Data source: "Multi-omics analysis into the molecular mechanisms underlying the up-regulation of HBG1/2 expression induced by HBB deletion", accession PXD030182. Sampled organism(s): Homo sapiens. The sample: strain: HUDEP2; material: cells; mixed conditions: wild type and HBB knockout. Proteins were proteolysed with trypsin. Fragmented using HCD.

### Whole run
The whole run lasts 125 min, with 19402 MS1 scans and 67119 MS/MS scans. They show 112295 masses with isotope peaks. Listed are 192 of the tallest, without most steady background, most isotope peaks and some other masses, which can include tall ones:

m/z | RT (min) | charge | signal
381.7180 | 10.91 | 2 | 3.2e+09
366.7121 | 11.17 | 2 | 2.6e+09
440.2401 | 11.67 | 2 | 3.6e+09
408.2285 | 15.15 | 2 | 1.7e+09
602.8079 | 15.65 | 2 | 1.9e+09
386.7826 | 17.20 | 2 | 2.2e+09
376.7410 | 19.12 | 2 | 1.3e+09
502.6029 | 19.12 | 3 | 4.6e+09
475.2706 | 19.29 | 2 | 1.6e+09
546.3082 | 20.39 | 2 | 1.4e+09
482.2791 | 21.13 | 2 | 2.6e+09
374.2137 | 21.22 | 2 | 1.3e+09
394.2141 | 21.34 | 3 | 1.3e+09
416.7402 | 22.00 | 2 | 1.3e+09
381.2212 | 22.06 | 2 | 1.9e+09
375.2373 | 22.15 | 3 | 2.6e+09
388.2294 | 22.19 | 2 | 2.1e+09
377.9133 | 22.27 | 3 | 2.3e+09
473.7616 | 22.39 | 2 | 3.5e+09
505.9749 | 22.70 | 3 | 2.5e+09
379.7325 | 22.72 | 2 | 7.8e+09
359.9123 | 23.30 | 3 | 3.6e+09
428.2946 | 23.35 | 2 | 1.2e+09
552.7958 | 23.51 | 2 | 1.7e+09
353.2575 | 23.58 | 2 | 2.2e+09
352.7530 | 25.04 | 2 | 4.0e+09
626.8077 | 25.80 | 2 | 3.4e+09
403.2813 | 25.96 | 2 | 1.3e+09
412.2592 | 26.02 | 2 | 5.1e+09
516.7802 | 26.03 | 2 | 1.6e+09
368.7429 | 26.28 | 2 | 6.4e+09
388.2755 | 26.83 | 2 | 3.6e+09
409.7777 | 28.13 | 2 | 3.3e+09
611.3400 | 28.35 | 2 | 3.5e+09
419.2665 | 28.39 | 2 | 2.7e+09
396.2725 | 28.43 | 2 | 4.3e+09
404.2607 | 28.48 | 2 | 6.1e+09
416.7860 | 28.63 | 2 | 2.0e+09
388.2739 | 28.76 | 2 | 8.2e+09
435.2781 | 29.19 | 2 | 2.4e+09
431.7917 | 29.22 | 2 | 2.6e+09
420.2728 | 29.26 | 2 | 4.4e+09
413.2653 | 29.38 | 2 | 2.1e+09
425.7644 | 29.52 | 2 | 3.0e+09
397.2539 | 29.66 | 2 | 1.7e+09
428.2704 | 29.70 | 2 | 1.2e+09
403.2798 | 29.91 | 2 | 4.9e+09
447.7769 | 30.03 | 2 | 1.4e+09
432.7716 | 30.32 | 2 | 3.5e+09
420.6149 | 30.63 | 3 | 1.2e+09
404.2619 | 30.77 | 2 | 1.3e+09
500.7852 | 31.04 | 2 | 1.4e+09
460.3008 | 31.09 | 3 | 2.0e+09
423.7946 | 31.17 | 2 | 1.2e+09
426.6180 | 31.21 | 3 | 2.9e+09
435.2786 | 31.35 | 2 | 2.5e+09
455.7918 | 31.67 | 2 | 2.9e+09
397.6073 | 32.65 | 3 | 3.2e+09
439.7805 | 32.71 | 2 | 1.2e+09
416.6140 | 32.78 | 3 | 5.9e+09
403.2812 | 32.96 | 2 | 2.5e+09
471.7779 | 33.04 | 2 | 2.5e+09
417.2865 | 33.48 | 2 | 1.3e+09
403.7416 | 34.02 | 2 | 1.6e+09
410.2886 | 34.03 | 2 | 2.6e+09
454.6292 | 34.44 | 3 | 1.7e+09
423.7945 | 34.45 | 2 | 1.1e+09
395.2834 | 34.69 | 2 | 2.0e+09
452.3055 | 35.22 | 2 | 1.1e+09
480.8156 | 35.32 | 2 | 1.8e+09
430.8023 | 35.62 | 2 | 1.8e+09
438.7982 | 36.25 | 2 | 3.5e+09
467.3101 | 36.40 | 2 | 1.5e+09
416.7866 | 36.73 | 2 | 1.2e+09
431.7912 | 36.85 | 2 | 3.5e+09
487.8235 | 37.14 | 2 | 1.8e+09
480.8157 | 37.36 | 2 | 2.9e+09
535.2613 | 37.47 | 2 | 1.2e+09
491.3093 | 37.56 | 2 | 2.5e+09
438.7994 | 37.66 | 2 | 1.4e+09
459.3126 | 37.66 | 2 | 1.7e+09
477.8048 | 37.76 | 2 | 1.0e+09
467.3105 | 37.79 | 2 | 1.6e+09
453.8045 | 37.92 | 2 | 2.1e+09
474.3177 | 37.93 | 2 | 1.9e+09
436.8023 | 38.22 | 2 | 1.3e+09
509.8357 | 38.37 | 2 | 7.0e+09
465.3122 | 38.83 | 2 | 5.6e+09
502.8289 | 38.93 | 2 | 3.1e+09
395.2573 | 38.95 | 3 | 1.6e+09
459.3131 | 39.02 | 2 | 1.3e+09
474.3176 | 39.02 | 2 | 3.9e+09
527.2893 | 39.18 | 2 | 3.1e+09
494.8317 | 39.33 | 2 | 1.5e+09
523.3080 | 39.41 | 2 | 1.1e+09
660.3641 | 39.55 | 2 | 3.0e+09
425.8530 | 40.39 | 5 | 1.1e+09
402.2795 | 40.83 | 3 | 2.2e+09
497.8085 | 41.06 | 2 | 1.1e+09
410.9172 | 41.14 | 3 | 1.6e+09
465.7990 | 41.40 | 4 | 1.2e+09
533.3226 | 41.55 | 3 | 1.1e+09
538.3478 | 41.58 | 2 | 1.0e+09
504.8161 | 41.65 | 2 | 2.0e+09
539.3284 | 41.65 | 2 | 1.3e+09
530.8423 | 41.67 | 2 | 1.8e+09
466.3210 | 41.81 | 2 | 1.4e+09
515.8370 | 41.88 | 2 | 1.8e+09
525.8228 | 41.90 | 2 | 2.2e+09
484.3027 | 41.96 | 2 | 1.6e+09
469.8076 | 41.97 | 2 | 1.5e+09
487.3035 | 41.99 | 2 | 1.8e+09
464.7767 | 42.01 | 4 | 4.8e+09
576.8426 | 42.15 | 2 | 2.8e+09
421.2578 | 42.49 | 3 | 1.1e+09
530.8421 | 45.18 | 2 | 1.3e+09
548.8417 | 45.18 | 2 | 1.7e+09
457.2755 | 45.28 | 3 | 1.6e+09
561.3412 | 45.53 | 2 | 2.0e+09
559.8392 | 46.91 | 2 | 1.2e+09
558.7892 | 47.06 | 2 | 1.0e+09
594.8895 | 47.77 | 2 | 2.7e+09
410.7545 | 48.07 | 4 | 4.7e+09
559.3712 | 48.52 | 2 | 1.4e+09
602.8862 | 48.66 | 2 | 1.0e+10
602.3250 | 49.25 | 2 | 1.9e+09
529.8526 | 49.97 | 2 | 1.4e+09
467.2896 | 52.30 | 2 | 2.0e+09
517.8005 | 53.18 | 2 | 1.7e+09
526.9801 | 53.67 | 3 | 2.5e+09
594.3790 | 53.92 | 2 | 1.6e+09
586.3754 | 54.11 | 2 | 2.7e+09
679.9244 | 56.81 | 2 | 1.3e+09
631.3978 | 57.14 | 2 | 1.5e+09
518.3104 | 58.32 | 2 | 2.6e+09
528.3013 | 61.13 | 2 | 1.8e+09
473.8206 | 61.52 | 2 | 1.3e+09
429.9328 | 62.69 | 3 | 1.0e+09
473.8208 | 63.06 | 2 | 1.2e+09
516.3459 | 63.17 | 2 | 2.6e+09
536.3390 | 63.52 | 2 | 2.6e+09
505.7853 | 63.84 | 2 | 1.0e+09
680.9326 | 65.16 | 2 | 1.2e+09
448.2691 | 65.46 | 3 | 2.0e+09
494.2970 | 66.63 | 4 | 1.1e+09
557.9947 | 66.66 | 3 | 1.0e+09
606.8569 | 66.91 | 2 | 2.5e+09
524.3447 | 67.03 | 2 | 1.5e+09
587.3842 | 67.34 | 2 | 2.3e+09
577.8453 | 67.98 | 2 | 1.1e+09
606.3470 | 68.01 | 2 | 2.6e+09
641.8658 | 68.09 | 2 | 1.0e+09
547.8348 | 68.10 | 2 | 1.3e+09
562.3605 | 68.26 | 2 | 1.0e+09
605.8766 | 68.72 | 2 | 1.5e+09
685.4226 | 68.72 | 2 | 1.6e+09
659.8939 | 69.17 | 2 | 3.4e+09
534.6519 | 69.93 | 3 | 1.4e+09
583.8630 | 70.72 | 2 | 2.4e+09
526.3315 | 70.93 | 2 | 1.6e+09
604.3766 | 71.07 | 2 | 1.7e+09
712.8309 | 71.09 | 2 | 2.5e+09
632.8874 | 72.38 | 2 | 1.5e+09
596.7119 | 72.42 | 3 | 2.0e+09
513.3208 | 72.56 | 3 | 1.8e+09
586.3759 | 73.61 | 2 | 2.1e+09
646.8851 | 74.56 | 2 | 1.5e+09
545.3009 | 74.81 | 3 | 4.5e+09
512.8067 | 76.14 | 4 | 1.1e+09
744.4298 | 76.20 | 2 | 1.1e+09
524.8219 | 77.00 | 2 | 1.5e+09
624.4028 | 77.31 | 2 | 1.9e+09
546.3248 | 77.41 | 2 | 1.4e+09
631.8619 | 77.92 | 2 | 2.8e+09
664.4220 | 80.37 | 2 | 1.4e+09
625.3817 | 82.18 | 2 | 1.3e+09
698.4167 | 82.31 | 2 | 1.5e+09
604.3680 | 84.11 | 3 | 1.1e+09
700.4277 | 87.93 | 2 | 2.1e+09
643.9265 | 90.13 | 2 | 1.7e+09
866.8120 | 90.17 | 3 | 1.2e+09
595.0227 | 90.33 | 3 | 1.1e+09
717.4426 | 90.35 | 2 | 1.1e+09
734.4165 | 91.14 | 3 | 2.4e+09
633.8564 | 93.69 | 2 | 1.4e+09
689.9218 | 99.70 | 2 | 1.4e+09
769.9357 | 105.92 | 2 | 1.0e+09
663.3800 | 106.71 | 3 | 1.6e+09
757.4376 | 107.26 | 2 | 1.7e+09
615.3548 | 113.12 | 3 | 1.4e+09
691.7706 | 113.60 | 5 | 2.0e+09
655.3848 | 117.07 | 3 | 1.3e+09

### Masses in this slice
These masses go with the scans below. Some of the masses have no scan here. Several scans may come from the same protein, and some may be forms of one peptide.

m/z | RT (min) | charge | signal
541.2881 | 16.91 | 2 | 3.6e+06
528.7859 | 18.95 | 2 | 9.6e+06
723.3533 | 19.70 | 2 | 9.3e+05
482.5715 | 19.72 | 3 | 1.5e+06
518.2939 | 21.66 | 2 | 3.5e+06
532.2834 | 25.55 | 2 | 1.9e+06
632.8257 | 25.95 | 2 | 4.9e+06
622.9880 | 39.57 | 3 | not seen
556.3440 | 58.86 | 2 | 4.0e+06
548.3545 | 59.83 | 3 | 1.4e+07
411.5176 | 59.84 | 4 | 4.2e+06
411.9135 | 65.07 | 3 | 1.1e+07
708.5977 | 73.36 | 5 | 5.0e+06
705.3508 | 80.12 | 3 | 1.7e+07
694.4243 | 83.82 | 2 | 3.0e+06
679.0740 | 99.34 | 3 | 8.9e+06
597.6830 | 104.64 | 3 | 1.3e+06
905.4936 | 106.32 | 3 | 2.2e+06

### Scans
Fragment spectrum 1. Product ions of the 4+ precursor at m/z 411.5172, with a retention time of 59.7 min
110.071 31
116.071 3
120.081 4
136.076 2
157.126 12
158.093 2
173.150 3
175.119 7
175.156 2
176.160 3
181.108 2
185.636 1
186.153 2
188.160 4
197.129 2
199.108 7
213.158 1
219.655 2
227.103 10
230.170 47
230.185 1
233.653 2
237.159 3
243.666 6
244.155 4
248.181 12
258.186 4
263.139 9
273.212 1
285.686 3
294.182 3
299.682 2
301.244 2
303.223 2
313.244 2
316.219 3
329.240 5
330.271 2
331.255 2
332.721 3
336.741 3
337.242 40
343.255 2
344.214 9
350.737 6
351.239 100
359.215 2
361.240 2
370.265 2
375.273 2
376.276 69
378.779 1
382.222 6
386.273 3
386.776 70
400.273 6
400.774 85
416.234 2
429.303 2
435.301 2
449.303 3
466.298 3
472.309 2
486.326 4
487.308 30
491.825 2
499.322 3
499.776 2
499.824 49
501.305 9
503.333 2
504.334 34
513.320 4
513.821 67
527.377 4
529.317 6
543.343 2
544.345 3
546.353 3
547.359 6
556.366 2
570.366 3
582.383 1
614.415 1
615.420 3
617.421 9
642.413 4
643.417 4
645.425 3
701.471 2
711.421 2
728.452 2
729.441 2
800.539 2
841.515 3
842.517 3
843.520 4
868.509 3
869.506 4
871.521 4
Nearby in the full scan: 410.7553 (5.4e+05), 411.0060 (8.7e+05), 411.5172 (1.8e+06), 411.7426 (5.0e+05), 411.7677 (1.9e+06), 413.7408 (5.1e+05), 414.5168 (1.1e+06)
Assigned peaks: 376.28 y1, 504.33 y2, 617.42 y3, 843.52 y5, 344.21 b1, 701.47 b2, 351.24 b2++, 800.54 b3, 400.77 b3++, 449.30 b4++, 513.82 b5++, 570.37 b6++, 486.33 y2-H2O, 487.31 y2-NH3, 244.16 y2-NH3++, 728.45 y4-H2O, 729.44 y4-NH3, 316.22 a1, 197.13 int VP, 199.11 int PE-CO, 227.10 int PE, 230.17 tag ion
Peptide call: (+229.16)-NK(+229.16)VPELQK(+229.16) - 0.99
Source protein: Cytochrome c oxidase subunit 7A2-like, mitochondrial (COX7A2L, O14548)

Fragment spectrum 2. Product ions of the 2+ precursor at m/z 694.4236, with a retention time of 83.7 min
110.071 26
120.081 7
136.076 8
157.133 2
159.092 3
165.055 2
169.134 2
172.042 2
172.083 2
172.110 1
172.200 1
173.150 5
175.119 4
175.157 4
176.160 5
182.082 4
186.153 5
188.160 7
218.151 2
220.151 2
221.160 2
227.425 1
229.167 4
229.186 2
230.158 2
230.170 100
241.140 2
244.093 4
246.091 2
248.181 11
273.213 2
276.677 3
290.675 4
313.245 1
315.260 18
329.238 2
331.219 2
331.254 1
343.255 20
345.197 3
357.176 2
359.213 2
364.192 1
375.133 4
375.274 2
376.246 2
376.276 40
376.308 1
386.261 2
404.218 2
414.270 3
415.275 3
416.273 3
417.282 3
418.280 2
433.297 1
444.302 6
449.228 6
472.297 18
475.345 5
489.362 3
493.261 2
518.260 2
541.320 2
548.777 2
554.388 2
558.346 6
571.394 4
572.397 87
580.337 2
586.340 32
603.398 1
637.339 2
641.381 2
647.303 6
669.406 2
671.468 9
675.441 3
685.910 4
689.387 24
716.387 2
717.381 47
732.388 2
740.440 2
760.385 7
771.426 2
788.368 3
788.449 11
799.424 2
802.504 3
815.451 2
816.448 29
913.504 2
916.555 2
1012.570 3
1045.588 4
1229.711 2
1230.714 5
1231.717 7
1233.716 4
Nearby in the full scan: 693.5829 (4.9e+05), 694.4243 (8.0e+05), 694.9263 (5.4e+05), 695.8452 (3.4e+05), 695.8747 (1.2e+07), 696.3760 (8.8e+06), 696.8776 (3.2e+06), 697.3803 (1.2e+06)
Assigned peaks: 376.28 y1, 475.35 y2, 572.40 y3, 671.47 y4, 802.50 y5, 916.56 y6, 1045.59 y7, 343.26 b1, 472.30 b2, 586.34 b3, 717.38 b4, 816.45 b5, 913.50 b6, 1012.57 b7, 554.39 y3-H2O, 799.42 b5-NH3, 315.26 a1, 444.30 a2, 558.35 a3, 689.39 a4, 788.45 a5, 685.91 p-NH3++, 244.09 int EN, 246.09 int NM, 375.13 int ENM, 230.17 tag ion
Peptide call: (+229.16)-IENMVPVK(+229.16) - 0.99
Source protein: Cytochrome c oxidase assembly protein COX11, mitochondrial (COX11, Q9Y6N1)

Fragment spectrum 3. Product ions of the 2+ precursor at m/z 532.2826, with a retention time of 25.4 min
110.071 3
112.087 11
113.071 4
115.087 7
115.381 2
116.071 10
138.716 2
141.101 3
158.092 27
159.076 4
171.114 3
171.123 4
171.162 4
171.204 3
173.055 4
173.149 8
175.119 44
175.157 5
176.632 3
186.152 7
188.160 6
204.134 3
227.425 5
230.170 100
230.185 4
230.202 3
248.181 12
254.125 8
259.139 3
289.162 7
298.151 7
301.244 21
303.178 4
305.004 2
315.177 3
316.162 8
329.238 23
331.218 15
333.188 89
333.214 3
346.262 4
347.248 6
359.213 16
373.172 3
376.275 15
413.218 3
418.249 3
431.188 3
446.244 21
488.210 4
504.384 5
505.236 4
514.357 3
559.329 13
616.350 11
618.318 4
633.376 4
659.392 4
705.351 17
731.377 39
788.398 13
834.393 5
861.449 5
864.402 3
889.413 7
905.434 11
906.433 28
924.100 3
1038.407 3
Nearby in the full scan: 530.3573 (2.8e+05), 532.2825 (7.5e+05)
Assigned peaks: 175.12 y1, 333.19 y3, 505.24 y5, 618.32 y6, 705.35 y7, 359.21 b1, 446.24 b2, 559.33 b3, 616.35 b4, 731.38 b5, 788.40 b6, 158.09 y1-NH3, 259.14 y2-NH3, 315.18 y3-H2O, 316.16 y3-NH3, 431.19 y4-NH3, 488.21 y5-NH3, 331.22 a1, 418.25 a2, 159.08 int GT, 171.11 int LG, 173.06 int GD, 373.17 int SLGD, 112.09 imm. R-NH3, 230.17 tag ion
Peptide call: (+229.16)-ESLGDGTR - 0.99
Source protein: Centrosomal protein of 76 kDa (CEP76, Q8TAP6)

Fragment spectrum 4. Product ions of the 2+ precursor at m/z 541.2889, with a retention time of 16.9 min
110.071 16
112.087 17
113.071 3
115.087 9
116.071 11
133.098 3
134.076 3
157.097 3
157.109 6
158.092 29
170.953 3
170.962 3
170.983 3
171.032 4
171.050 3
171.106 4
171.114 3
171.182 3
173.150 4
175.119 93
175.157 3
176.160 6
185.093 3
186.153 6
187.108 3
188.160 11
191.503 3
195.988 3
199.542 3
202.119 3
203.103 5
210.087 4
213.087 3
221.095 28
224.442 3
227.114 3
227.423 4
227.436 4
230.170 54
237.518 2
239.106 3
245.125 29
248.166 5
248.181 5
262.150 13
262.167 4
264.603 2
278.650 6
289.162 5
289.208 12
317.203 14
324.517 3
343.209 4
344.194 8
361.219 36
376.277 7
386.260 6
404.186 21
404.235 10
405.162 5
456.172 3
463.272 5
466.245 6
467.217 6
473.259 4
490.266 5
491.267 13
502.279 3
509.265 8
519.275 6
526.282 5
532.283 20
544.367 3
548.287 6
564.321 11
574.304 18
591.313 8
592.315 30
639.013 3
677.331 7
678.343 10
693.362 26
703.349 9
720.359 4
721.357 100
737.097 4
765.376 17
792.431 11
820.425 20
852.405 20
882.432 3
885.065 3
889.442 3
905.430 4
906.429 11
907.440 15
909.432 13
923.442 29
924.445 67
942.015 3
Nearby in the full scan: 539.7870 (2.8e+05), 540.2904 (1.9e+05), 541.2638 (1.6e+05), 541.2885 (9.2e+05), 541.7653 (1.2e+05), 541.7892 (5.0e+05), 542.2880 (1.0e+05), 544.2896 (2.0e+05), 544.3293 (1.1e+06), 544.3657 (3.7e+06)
Assigned peaks: 175.12 y1, 262.15 y2, 361.22 y3, 490.27 y4, 591.31 y5, 678.34 y6, 765.38 y7, 317.20 b1, 404.24 b2, 491.27 b3, 592.32 b4, 721.36 b5, 820.43 b6, 157.11 y1-H2O, 158.09 y1-NH3, 245.13 y2-NH3, 343.21 y3-H2O, 344.19 y3-NH3, 473.26 b3-H2O, 574.30 b4-H2O, 703.35 b5-H2O, 889.44 b7-H2O, 289.21 a1, 463.27 a3, 564.32 a4, 693.36 a5, 792.43 a6, 532.28 p-H2O++, 187.11 int VS, 405.16 int SSTE, 112.09 imm. R-NH3, 230.17 tag ion
Peptide call: (+229.16)-SSSTEVSR - 0.99
Source protein: SAFB-like transcription modulator (SLTM, Q9NWH9)

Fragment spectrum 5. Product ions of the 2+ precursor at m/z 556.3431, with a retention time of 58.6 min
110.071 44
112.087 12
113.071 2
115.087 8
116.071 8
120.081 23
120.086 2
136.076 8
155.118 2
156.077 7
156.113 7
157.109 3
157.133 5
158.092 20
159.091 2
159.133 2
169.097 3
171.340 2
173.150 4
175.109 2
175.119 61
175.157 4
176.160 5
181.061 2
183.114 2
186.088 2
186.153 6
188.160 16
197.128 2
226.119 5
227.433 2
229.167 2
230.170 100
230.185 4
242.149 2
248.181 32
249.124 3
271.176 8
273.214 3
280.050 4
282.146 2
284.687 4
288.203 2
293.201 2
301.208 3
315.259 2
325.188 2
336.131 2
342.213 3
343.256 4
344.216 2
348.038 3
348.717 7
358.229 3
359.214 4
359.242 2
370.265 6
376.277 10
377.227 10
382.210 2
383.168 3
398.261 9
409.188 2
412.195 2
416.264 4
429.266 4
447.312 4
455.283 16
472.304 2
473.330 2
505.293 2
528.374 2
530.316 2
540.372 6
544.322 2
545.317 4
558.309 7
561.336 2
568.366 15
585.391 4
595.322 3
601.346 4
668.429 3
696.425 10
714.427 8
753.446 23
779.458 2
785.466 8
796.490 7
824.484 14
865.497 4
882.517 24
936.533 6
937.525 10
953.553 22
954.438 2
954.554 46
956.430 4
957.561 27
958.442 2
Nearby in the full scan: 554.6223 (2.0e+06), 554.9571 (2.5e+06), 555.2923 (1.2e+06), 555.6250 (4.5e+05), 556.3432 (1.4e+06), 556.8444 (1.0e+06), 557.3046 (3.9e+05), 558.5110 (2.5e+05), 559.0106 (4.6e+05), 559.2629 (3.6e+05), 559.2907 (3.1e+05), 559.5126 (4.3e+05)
Assigned peaks: 175.12 y1, 288.20 y2, 359.24 y3, 416.26 y4, 544.32 y5, 714.43 y7, 785.47 y8, 398.26 b2, 455.28 b3, 568.37 b4, 696.43 b5, 753.45 b6, 824.48 b7, 157.11 y1-H2O, 158.09 y1-NH3, 271.18 y2-NH3, 342.21 y3-NH3, 370.27 a2, 540.37 a4, 668.43 a5, 796.49 a7, 242.15 int AGL, 112.09 imm. R-NH3, 230.17 tag ion
Peptide call: (+229.16)-PAGLQGALR - 0.99
Source protein: Dihydroorotate dehydrogenase (quinone), mitochondrial (DHODH, Q02127)

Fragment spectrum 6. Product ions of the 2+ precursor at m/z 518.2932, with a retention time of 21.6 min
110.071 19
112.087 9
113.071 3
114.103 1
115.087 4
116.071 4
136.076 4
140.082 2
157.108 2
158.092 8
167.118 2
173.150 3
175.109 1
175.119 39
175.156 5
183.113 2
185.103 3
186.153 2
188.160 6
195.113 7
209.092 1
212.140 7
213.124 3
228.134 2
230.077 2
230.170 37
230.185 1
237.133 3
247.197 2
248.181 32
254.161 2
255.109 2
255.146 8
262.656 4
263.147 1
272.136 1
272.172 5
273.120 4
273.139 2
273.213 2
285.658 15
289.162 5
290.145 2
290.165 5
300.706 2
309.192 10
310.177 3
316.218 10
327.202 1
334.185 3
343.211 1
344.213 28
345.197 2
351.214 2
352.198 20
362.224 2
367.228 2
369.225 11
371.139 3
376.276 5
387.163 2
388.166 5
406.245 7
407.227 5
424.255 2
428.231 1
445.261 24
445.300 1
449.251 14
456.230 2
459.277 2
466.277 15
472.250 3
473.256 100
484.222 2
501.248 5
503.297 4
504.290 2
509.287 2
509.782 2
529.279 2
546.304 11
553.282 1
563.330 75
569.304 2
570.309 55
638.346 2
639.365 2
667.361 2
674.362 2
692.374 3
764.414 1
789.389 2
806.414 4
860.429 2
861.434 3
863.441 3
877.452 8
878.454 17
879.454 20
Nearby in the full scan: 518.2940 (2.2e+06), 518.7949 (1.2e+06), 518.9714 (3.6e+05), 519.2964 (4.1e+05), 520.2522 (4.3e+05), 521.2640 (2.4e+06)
Assigned peaks: 175.12 y1, 272.17 y2, 369.23 y3, 466.28 y4, 563.33 y5, 692.37 y6, 344.21 b1, 473.26 b2, 570.31 b3, 667.36 b4, 764.41 b5, 157.11 y1-H2O, 158.09 y1-NH3, 254.16 y2-H2O, 255.15 y2-NH3, 351.21 y3-H2O, 352.20 y3-NH3, 449.25 y4-NH3, 546.30 y5-NH3, 674.36 y6-H2O, 456.23 b2-NH3, 553.28 b3-NH3, 316.22 a1, 445.26 a2, 639.37 a4, 509.29 p-H2O++, 509.78 p-NH3++, 167.12 int PP-CO, 195.11 int PP, 112.09 imm. R-NH3, 230.17 tag ion
Peptide call: (+229.16)-NEPPPPR - 0.99
Source protein: SAFB-like transcription modulator (SLTM, Q9NWH9)

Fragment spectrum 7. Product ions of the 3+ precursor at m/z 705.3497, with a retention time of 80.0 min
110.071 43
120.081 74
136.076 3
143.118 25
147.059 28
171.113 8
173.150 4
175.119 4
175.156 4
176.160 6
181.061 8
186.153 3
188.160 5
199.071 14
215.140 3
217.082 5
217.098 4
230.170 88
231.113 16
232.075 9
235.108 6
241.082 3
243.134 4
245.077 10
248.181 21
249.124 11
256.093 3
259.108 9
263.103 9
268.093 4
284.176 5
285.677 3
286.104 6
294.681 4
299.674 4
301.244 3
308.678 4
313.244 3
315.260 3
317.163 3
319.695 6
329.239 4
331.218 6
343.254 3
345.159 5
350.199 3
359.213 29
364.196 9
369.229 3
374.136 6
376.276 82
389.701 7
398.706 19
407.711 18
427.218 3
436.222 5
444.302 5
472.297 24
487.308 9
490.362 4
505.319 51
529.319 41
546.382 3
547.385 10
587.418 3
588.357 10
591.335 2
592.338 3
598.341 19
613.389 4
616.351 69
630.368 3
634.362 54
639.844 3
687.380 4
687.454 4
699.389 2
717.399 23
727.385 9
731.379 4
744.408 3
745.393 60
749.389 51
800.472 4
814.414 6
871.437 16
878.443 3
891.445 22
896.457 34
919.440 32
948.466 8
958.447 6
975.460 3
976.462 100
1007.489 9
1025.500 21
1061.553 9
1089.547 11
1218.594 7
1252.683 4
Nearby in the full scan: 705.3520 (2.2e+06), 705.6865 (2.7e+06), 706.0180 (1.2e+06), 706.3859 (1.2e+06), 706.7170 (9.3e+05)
Assigned peaks: 376.28 y1, 505.32 y2, 634.36 y3, 749.39 y4, 896.46 y5, 1025.50 y6, 359.21 b1, 472.30 b2, 529.32 b3, 616.35 b4, 745.39 b5, 919.44 b6, 976.46 b7, 1089.55 b8, 1218.59 b9, 487.31 y2-H2O, 308.68 y3-H2O++, 731.38 y4-H2O, 878.44 y5-H2O, 1007.49 y6-H2O, 598.34 b4-H2O, 727.39 b5-H2O, 958.45 b7-H2O, 331.22 a1, 444.30 a2, 588.36 a4, 717.40 a5, 891.45 a6, 948.47 a7, 1061.55 a8, 143.12 int LG-CO, 171.11 int LG, 199.07 int SE-H2O, 215.14 int IE-CO, 217.08 int SE, 232.08 int C[+71.0371]G, 235.11 int FD-CO, 243.13 int IE, 245.08 int DE, 263.10 int FD, 345.16 int C[+71.0371]GI, 120.08 imm. F, 230.17 tag ion
Peptide call: [+229.1629]-ELGSEC[+71.0371]GIEFDEEK[+229.1629] - 0.90
Source protein: Dolichyl-diphosphooligosaccharide--protein glycosyltransferase 48 kDa subunit (DDOST, P39656)

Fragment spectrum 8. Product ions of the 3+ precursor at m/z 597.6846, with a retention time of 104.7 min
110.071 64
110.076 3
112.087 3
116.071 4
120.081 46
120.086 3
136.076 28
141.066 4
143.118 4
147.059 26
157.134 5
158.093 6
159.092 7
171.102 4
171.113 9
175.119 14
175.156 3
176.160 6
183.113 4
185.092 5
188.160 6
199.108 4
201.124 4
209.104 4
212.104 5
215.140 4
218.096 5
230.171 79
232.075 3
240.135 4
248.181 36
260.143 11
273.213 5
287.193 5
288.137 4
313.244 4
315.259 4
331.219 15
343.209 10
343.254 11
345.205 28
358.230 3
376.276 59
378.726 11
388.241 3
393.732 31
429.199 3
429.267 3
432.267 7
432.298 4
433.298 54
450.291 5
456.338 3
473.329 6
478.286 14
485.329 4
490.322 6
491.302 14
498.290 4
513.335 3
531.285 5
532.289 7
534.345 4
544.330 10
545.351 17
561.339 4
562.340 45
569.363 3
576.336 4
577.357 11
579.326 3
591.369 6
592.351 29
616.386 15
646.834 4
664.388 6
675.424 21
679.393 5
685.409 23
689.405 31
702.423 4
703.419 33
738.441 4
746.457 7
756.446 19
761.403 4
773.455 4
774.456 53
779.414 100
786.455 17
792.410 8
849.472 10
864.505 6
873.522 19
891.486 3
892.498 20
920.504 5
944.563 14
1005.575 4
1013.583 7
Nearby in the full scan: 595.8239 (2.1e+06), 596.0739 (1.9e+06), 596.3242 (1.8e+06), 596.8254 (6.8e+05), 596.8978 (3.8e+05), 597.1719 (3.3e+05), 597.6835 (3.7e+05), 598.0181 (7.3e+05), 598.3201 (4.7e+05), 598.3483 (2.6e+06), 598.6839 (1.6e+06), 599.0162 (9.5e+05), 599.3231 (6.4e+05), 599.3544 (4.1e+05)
Assigned peaks: 376.28 y1, 491.30 y2, 592.35 y3, 689.41 y4, 345.21 y4++, 786.46 y5, 393.73 y5++, 331.22 b1, 478.29 b2, 577.36 b3, 664.39 b4, 779.41 b5, 892.50 b6, 1005.58 b7, 761.40 b5-H2O, 450.29 a2, 864.51 a6, 120.08 imm. F, 230.17 tag ion
Peptide call: (+229.16)-TFVSDLLPPTDK(+229.16) - 0.99
Source protein: HEAT repeat-containing protein 3 (HEATR3, Q7Z4Q2)

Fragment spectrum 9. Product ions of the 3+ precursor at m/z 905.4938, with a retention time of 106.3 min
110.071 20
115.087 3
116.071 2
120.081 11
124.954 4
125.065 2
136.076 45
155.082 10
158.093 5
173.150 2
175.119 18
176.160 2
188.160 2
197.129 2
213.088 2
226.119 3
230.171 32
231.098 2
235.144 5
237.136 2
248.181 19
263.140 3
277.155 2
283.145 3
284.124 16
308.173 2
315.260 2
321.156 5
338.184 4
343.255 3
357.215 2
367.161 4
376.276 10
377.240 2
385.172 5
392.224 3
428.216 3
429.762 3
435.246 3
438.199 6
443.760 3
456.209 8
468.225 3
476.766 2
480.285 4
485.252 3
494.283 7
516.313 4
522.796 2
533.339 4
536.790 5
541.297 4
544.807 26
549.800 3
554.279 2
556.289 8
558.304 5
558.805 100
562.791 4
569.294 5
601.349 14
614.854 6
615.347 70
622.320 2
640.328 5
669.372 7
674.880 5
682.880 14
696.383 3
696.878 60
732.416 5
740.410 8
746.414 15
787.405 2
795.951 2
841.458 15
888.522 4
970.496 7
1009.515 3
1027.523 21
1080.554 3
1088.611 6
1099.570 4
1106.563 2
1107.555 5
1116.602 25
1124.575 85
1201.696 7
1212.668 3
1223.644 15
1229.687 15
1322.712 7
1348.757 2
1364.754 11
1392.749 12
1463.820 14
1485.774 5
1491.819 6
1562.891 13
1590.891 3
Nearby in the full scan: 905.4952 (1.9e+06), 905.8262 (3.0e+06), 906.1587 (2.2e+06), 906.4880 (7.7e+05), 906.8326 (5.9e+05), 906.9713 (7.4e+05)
Assigned peaks: 175.12 y1, 338.18 y2, 485.25 y3, 556.29 y4, 669.37 y5, 740.41 y6, 841.46 y7, 970.50 y8, 1027.52 y9, 1124.58 y10, 562.79 y10++, 1223.64 y11, 1322.71 y12, 1485.77 y13, 377.24 b1, 533.34 b2, 443.76 b5++, 494.28 b6++, 1116.60 b7, 558.81 b7++, 1229.69 b8, 615.35 b8++, 1392.75 b9, 696.88 b9++, 1491.82 b10, 746.41 b10++, 1590.89 b11, 795.95 b11++, 158.09 y1-NH3, 321.16 y2-NH3, 468.23 y3-NH3, 1009.52 y9-H2O, 1106.56 y10-H2O, 1107.56 y10-NH3, 554.28 y10-NH3++, 516.31 b2-NH3, 435.25 b5-NH3++, 1099.57 b7-NH3, 549.80 b7-H2O++, 1212.67 b8-NH3, 1088.61 a7, 1201.70 a8, 1364.75 a9, 1463.82 a10, 1562.89 a11, 155.08 int PG, 197.13 int VP, 213.09 int TE-H2O, 226.12 int PQ, 231.10 int TE, 235.14 int YV-CO, 263.14 int YV, 277.16 int IY, 284.12 int PGE, 357.22 int TALA, 385.17 int PGET, 456.21 int PGETA, 569.29 int PGETAL, 120.08 imm. F, 136.08 imm. Y, 230.17 tag ion
Peptide call: (+229.16)-FRPQQTEIYVVPGETALAFYR - 0.99
Source protein: Cytochrome c oxidase assembly protein COX11, mitochondrial (COX11, Q9Y6N1)

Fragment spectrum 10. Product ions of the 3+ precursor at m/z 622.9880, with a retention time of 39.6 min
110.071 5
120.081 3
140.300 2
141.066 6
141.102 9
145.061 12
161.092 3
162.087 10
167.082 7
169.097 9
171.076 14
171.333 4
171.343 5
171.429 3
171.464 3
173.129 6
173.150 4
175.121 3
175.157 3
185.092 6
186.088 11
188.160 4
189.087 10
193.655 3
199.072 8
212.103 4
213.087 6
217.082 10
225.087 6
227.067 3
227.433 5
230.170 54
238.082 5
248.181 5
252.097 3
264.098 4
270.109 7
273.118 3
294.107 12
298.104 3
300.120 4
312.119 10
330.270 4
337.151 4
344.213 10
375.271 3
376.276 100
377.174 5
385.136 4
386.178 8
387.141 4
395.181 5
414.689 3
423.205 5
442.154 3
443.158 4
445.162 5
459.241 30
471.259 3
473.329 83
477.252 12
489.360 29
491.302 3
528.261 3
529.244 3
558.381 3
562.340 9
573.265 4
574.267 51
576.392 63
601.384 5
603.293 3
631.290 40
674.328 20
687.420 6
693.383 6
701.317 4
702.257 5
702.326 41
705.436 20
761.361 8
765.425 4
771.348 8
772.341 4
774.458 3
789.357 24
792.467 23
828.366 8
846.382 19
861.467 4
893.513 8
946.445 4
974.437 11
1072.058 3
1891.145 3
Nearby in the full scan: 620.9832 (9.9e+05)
Assigned peaks: 376.28 y1, 489.36 y2, 576.39 y3, 705.44 y4, 792.47 y5, 893.51 y6, 344.21 b1, 459.24 b2, 574.27 b3, 631.29 b4, 702.33 b5, 789.36 b6, 846.38 b7, 974.44 b8, 558.38 y3-H2O, 687.42 y4-H2O, 774.46 y5-H2O, 771.35 b6-H2O, 828.37 b7-H2O, 603.29 a4, 674.33 a5, 761.36 a6, 946.45 a8, 145.06 int SG, 161.09 int TS-CO, 171.08 int TS-H2O, 186.09 int GQ, 189.09 int TS, 199.07 int SE-H2O, 217.08 int SE, 273.12 int SGQ, 230.17 tag ion
Peptide call: (+229.16)-NDN(+0.98)GASGQTSESIK(+229.16) - 0.99
Source protein: SAFB-like transcription modulator (SLTM, Q9NWH9)

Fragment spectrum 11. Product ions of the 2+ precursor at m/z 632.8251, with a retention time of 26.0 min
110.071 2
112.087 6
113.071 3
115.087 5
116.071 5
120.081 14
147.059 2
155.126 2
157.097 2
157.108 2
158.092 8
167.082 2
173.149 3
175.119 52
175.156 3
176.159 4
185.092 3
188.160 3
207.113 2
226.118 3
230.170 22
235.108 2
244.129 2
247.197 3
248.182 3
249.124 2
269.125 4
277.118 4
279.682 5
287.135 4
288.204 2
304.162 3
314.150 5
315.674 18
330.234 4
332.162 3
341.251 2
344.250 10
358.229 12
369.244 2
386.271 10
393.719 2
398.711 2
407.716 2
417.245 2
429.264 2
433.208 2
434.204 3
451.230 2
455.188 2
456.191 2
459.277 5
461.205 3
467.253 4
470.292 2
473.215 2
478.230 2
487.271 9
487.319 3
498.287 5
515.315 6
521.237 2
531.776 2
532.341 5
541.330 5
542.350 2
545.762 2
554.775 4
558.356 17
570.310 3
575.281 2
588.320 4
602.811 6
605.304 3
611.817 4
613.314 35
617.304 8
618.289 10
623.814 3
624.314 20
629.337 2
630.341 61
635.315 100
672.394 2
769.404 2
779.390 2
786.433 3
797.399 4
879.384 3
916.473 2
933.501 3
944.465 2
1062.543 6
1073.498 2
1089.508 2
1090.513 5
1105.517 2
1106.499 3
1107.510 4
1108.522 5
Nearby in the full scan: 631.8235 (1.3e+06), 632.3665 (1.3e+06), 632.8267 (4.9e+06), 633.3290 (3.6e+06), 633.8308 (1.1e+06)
Assigned peaks: 175.12 y1, 304.16 y2, 451.23 y3, 635.32 y5, 879.38 y7, 386.27 b1, 515.32 b2, 630.34 b3, 407.72 b5++, 157.11 y1-H2O, 158.09 y1-NH3, 287.14 y2-NH3, 434.20 y3-NH3, 521.24 y4-NH3, 617.30 y5-H2O, 618.29 y5-NH3, 498.29 b2-NH3, 613.31 b3-NH3, 797.40 b5-NH3, 398.71 b5-H2O++, 944.47 b6-NH3, 487.32 a2, 624.31 p-NH3++, 157.10 int PS-CO, 167.08 int PS-H2O, 185.09 int PS, 207.11 int SF-CO, 235.11 int SF, 249.12 int FE-CO, 277.12 int FE, 314.15 int PSF-H2O, 332.16 int PSF, 461.21 int PSFE, 112.09 imm. R-NH3, 120.08 imm. F, 230.17 tag ion
Peptide call: (+229.16)-REDPSFER - 0.90
Source protein: SAFB-like transcription modulator (SLTM, Q9NWH9)

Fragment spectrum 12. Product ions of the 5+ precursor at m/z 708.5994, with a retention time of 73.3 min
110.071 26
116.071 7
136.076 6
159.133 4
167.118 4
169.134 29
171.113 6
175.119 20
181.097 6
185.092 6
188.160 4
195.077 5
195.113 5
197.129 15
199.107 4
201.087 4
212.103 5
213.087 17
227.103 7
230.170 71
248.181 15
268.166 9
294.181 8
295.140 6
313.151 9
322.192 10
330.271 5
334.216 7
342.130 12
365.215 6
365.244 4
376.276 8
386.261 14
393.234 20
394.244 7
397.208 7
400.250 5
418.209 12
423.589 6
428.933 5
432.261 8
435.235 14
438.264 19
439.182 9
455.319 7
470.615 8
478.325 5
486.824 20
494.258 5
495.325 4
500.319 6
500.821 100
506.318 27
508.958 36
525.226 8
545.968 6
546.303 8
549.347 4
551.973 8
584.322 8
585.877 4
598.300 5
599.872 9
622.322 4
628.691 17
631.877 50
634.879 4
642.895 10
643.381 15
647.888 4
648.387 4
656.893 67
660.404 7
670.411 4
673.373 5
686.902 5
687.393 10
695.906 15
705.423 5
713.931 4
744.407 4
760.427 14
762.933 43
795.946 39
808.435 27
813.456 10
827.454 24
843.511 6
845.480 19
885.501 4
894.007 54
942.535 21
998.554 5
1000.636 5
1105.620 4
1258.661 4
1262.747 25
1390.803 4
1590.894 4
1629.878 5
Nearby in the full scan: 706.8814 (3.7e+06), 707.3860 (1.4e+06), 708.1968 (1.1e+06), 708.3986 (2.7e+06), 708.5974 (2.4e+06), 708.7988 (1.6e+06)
Assigned peaks: 175.12 y1, 435.24 y3, 598.30 y4, 808.44 y6, 1262.75 y8, 631.88 y8++, 1390.80 y9, 695.91 y9++, 760.43 y10++, 1590.89 y11, 795.95 y11++, 845.48 y12++, 894.01 y13++, 942.54 y14++, 628.69 y14+++, 393.23 b1, 506.32 b2, 643.38 b3, 322.19 b3++, 1000.64 b4, 500.82 b4++, 334.22 b4+++, 549.35 b5++, 599.87 b6++, 400.25 b6+++, 656.89 b7++, 438.26 b7+++, 705.42 b8++, 470.62 b8+++, 762.93 b9++, 508.96 b9+++, 827.45 b10++, 551.97 b10+++, 584.32 b11+++, 673.37 b14+++, 418.21 y3-NH3, 687.39 y9-NH3++, 885.50 y13-NH3++, 647.89 b7-H2O++, 478.33 a2, 167.12 int PP-CO, 169.13 int PV-CO, 171.11 int VA, 181.10 int PT-H2O, 185.09 int PD-CO, 195.11 int PP, 197.13 int PV, 199.11 int PT, 201.09 int AE, 212.10 int NP, 213.09 int PD, 227.10 int EP, 268.17 int PVA, 294.18 int PPV, 295.14 int PTN-H2O, 313.15 int PTN, 342.13 int PDE, 397.21 int PVAE, 439.18 int PDEP, 455.32 int K(+229.16)P, 494.26 int PPVAE, 495.33 int HK(+229.16), 622.32 int PPVAEQ, 670.41 int K(+229.16)PTN, 110.07 imm. H, 136.08 imm. Y, 230.17 tag ion, 648.39 b7-H2O++ M+1
Peptide call: (+229.16)-YIHK(+229.16)PTNPDEPPVAEQPK(+229.16)PLYPYR picked at isotope +2 - 0.99
Source protein: Centrosomal protein of 76 kDa (CEP76, Q8TAP6)

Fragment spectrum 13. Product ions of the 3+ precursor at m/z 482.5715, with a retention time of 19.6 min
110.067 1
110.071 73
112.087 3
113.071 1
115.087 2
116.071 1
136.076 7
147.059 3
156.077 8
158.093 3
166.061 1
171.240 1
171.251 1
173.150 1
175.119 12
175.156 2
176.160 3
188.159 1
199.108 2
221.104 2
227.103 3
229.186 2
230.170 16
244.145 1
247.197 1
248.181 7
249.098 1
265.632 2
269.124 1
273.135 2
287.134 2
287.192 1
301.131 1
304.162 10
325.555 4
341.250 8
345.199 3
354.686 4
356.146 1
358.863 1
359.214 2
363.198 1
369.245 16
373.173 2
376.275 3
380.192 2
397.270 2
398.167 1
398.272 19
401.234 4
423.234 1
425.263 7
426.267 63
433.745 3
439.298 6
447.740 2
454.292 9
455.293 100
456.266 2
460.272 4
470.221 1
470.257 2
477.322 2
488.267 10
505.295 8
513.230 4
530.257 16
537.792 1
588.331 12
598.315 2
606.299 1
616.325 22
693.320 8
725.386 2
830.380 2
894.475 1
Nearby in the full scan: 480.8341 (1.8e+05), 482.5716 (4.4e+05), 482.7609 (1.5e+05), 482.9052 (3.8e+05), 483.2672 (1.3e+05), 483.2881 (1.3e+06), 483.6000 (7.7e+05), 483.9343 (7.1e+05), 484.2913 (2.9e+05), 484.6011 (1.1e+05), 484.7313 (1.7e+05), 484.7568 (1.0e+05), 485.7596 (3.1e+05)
Assigned peaks: 175.12 y1, 304.16 y2, 530.26 y4, 265.63 y4++, 693.32 y5, 830.38 y6, 287.19 b1, 401.23 b3, 488.27 b4, 616.33 b5, 158.09 y1-NH3, 287.13 y2-NH3, 513.23 y4-NH3, 470.26 b4-H2O, 598.32 b5-H2O, 460.27 a4, 588.33 a5, 356.15 int PEE, 110.07 imm. H, 112.09 imm. R-NH3, 136.08 imm. Y, 230.17 tag ion
Peptide call: (+229.16)-GGGSQHYPEER - 0.99
Source protein: SAFB-like transcription modulator (SLTM, Q9NWH9)

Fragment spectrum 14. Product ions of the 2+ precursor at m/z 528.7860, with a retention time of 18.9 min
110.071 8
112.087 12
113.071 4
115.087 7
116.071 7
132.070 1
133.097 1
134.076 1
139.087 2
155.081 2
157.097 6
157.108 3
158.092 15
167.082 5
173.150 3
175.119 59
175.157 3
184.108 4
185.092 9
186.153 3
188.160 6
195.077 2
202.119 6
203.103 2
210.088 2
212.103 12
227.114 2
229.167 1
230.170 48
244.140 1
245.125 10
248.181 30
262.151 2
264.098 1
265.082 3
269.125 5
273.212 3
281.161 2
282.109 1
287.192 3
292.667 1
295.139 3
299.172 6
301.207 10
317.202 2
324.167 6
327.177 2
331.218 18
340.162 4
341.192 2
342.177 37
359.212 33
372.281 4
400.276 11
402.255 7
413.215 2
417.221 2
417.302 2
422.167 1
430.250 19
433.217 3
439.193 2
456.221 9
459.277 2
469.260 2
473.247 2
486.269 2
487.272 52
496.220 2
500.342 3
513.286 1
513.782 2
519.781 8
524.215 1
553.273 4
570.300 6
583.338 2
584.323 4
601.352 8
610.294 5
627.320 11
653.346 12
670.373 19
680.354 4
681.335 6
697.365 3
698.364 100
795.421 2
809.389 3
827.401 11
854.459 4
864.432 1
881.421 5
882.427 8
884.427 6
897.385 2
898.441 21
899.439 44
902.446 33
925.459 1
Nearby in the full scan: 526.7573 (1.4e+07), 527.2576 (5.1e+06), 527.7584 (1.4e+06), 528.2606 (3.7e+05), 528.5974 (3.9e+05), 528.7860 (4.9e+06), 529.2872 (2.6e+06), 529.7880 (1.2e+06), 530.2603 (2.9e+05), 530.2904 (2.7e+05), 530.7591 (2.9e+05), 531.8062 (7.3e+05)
Assigned peaks: 175.12 y1, 262.15 y2, 473.25 y4, 570.30 y5, 627.32 y6, 359.21 b1, 430.25 b2, 487.27 b3, 584.32 b4, 698.36 b5, 795.42 b6, 157.11 y1-H2O, 158.09 y1-NH3, 244.14 y2-H2O, 245.13 y2-NH3, 341.19 y3-H2O, 342.18 y3-NH3, 456.22 y4-NH3, 553.27 y5-NH3, 610.29 y6-NH3, 469.26 b3-H2O, 680.35 b5-H2O, 681.34 b5-NH3, 331.22 a1, 402.26 a2, 459.28 a3, 670.37 a5, 519.78 p-H2O++, 155.08 int GP, 157.10 int PS-CO, 167.08 int PS-H2O, 184.11 int PN-CO, 185.09 int PS, 212.10 int PN, 269.13 int GPN, 340.16 int AGPN, 112.09 imm. R-NH3, 230.17 tag ion
Peptide call: (+229.16)-EAGPNPSR - 0.99
Source protein: SAFB-like transcription modulator (SLTM, Q9NWH9)

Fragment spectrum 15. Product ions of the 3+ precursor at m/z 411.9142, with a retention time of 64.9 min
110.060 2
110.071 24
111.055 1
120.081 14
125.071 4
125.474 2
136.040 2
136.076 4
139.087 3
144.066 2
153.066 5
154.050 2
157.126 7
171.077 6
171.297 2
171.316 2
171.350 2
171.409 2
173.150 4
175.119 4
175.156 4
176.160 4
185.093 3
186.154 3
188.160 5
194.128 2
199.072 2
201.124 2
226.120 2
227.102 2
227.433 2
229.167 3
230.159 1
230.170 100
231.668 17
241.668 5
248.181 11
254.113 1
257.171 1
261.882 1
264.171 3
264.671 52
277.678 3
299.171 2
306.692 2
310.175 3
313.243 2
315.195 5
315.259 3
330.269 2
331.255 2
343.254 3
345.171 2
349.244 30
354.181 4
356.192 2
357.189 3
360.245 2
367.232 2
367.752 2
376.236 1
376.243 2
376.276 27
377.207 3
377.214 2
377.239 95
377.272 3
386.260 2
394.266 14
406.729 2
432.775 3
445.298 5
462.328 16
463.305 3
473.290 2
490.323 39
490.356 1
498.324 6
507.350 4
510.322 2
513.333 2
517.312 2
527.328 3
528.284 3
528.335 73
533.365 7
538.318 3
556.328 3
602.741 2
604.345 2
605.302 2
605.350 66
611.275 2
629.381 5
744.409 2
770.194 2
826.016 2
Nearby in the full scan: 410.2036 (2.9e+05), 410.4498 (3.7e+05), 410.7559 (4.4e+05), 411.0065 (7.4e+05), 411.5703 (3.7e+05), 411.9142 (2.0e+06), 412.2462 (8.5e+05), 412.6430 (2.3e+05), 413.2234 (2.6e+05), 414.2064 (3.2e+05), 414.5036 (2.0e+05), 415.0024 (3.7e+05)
Assigned peaks: 376.28 y1, 490.32 y2, 605.35 y3, 528.34 b3, 629.38 b4, 744.41 b5, 473.29 y2-NH3, 510.32 b3-H2O, 230.17 tag ion
Peptide call: (+229.16)-QVATDNK(+229.16) - 0.70; alternatively other - 0.30
Source protein: Rho guanine nucleotide exchange factor 12 (ARHGEF12, Q9NZN5), if the peptide is right

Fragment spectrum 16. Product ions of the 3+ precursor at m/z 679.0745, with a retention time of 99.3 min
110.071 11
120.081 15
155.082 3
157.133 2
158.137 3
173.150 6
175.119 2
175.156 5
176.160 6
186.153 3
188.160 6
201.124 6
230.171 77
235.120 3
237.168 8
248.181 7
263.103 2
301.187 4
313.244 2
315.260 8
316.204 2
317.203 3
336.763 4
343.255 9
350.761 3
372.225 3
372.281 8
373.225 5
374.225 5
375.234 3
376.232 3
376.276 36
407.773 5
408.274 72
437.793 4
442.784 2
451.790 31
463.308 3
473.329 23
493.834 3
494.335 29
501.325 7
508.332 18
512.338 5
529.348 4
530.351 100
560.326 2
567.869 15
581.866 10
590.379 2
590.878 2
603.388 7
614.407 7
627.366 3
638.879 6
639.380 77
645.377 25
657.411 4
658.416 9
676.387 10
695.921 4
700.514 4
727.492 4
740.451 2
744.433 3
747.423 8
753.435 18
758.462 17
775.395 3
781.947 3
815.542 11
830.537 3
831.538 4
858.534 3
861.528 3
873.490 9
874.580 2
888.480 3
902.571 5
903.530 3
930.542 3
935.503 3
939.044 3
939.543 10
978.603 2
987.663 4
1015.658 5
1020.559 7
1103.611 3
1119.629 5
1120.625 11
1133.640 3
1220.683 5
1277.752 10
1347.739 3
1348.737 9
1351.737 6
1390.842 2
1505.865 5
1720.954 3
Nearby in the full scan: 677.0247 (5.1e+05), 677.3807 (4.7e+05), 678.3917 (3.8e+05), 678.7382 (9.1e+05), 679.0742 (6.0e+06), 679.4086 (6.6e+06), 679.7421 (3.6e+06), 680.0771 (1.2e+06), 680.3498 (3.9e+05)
Assigned peaks: 376.28 y1, 473.33 y2, 237.17 y2++, 530.35 y3, 645.38 y4, 758.46 y5, 873.49 y6, 1020.56 y7, 1133.64 y8, 1220.68 y9, 343.26 b1, 700.51 b2, 350.76 b2++, 815.54 b3, 408.27 b3++, 902.57 b4, 451.79 b4++, 1015.66 b5, 508.33 b5++, 581.87 b6++, 1277.75 b7, 639.38 b7++, 1390.84 b8, 695.92 b8++, 1505.87 b9, 753.44 b9++, 781.95 b10++, 512.34 y3-H2O, 627.37 y4-H2O, 740.45 y5-H2O, 442.78 b4-H2O++, 744.43 b9-H2O++, 315.26 a1, 874.58 a4, 987.66 a5, 155.08 int GP, 201.12 int SL, 263.10 int FD, 560.33 int K(+229.16)DS, 120.08 imm. F, 230.17 tag ion
Peptide call: (+229.16)-LK(+229.16)DSLFDLDGPK(+229.16) - 0.99
Source protein: PHD finger protein 23 (PHF23, Q9BUL5)

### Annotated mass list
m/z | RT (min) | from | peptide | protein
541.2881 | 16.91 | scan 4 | (+229.16)-SSSTEVSR | SLTM
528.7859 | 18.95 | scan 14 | (+229.16)-EAGPNPSR | SLTM
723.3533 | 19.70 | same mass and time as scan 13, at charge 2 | (+229.16)-GGGSQHYPEER | SLTM
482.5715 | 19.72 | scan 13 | (+229.16)-GGGSQHYPEER | SLTM
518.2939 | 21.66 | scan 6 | (+229.16)-NEPPPPR | SLTM
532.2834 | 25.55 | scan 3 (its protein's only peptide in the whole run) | (+229.16)-ESLGDGTR | CEP76 (rests on one peptide)
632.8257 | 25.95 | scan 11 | (+229.16)-REDPSFER | SLTM
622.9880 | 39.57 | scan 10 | (+229.16)-NDN(+0.98)GASGQTSESIK(+229.16) | SLTM
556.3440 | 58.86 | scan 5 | (+229.16)-PAGLQGALR | DHODH
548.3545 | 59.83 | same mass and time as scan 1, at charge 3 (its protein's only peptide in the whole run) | (+229.16)-NK(+229.16)VPELQK(+229.16) | COX7A2L (rests on one peptide)
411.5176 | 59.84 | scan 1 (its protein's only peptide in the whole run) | (+229.16)-NK(+229.16)VPELQK(+229.16) | COX7A2L (rests on one peptide)
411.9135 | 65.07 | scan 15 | (+229.16)-QVATDNK(+229.16) (uncertain) | ARHGEF12, if the peptide is right
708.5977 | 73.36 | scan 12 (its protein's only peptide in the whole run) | (+229.16)-YIHK(+229.16)PTNPDEPPVAEQPK(+229.16)PLYPYR picked at isotope +2 | CEP76 (rests on one peptide)
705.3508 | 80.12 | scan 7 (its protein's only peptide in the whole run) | [+229.1629]-ELGSEC[+71.0371]GIEFDEEK[+229.1629] | DDOST (rests on one peptide)
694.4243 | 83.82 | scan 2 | (+229.16)-IENMVPVK(+229.16) | COX11
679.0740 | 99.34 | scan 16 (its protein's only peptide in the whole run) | (+229.16)-LK(+229.16)DSLFDLDGPK(+229.16) | PHF23 (rests on one peptide)
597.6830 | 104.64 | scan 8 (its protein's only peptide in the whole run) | (+229.16)-TFVSDLLPPTDK(+229.16) | HEATR3 (rests on one peptide)
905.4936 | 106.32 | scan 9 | (+229.16)-FRPQQTEIYVVPGETALAFYR | COX11

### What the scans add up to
- Scans 2 and 9: 2 peptides of Cytochrome c oxidase assembly protein COX11, mitochondrial (COX11, Q9Y6N1). These scans cover residues 139-146 and 166-186 of its 276 residues.
- Scans 3 and 12: 2 peptides of Centrosomal protein of 76 kDa (CEP76, Q8TAP6). These scans cover residues 171-178 and 431-454 of its 659 residues.
- Scans 4, 6, 10, 11, 13 and 14: 6 peptides of SAFB-like transcription modulator (SLTM, Q9NWH9). These scans cover residues 433-440, 528-541, 811-818, 829-835, 872-879 and 941-951 of its 1034 residues.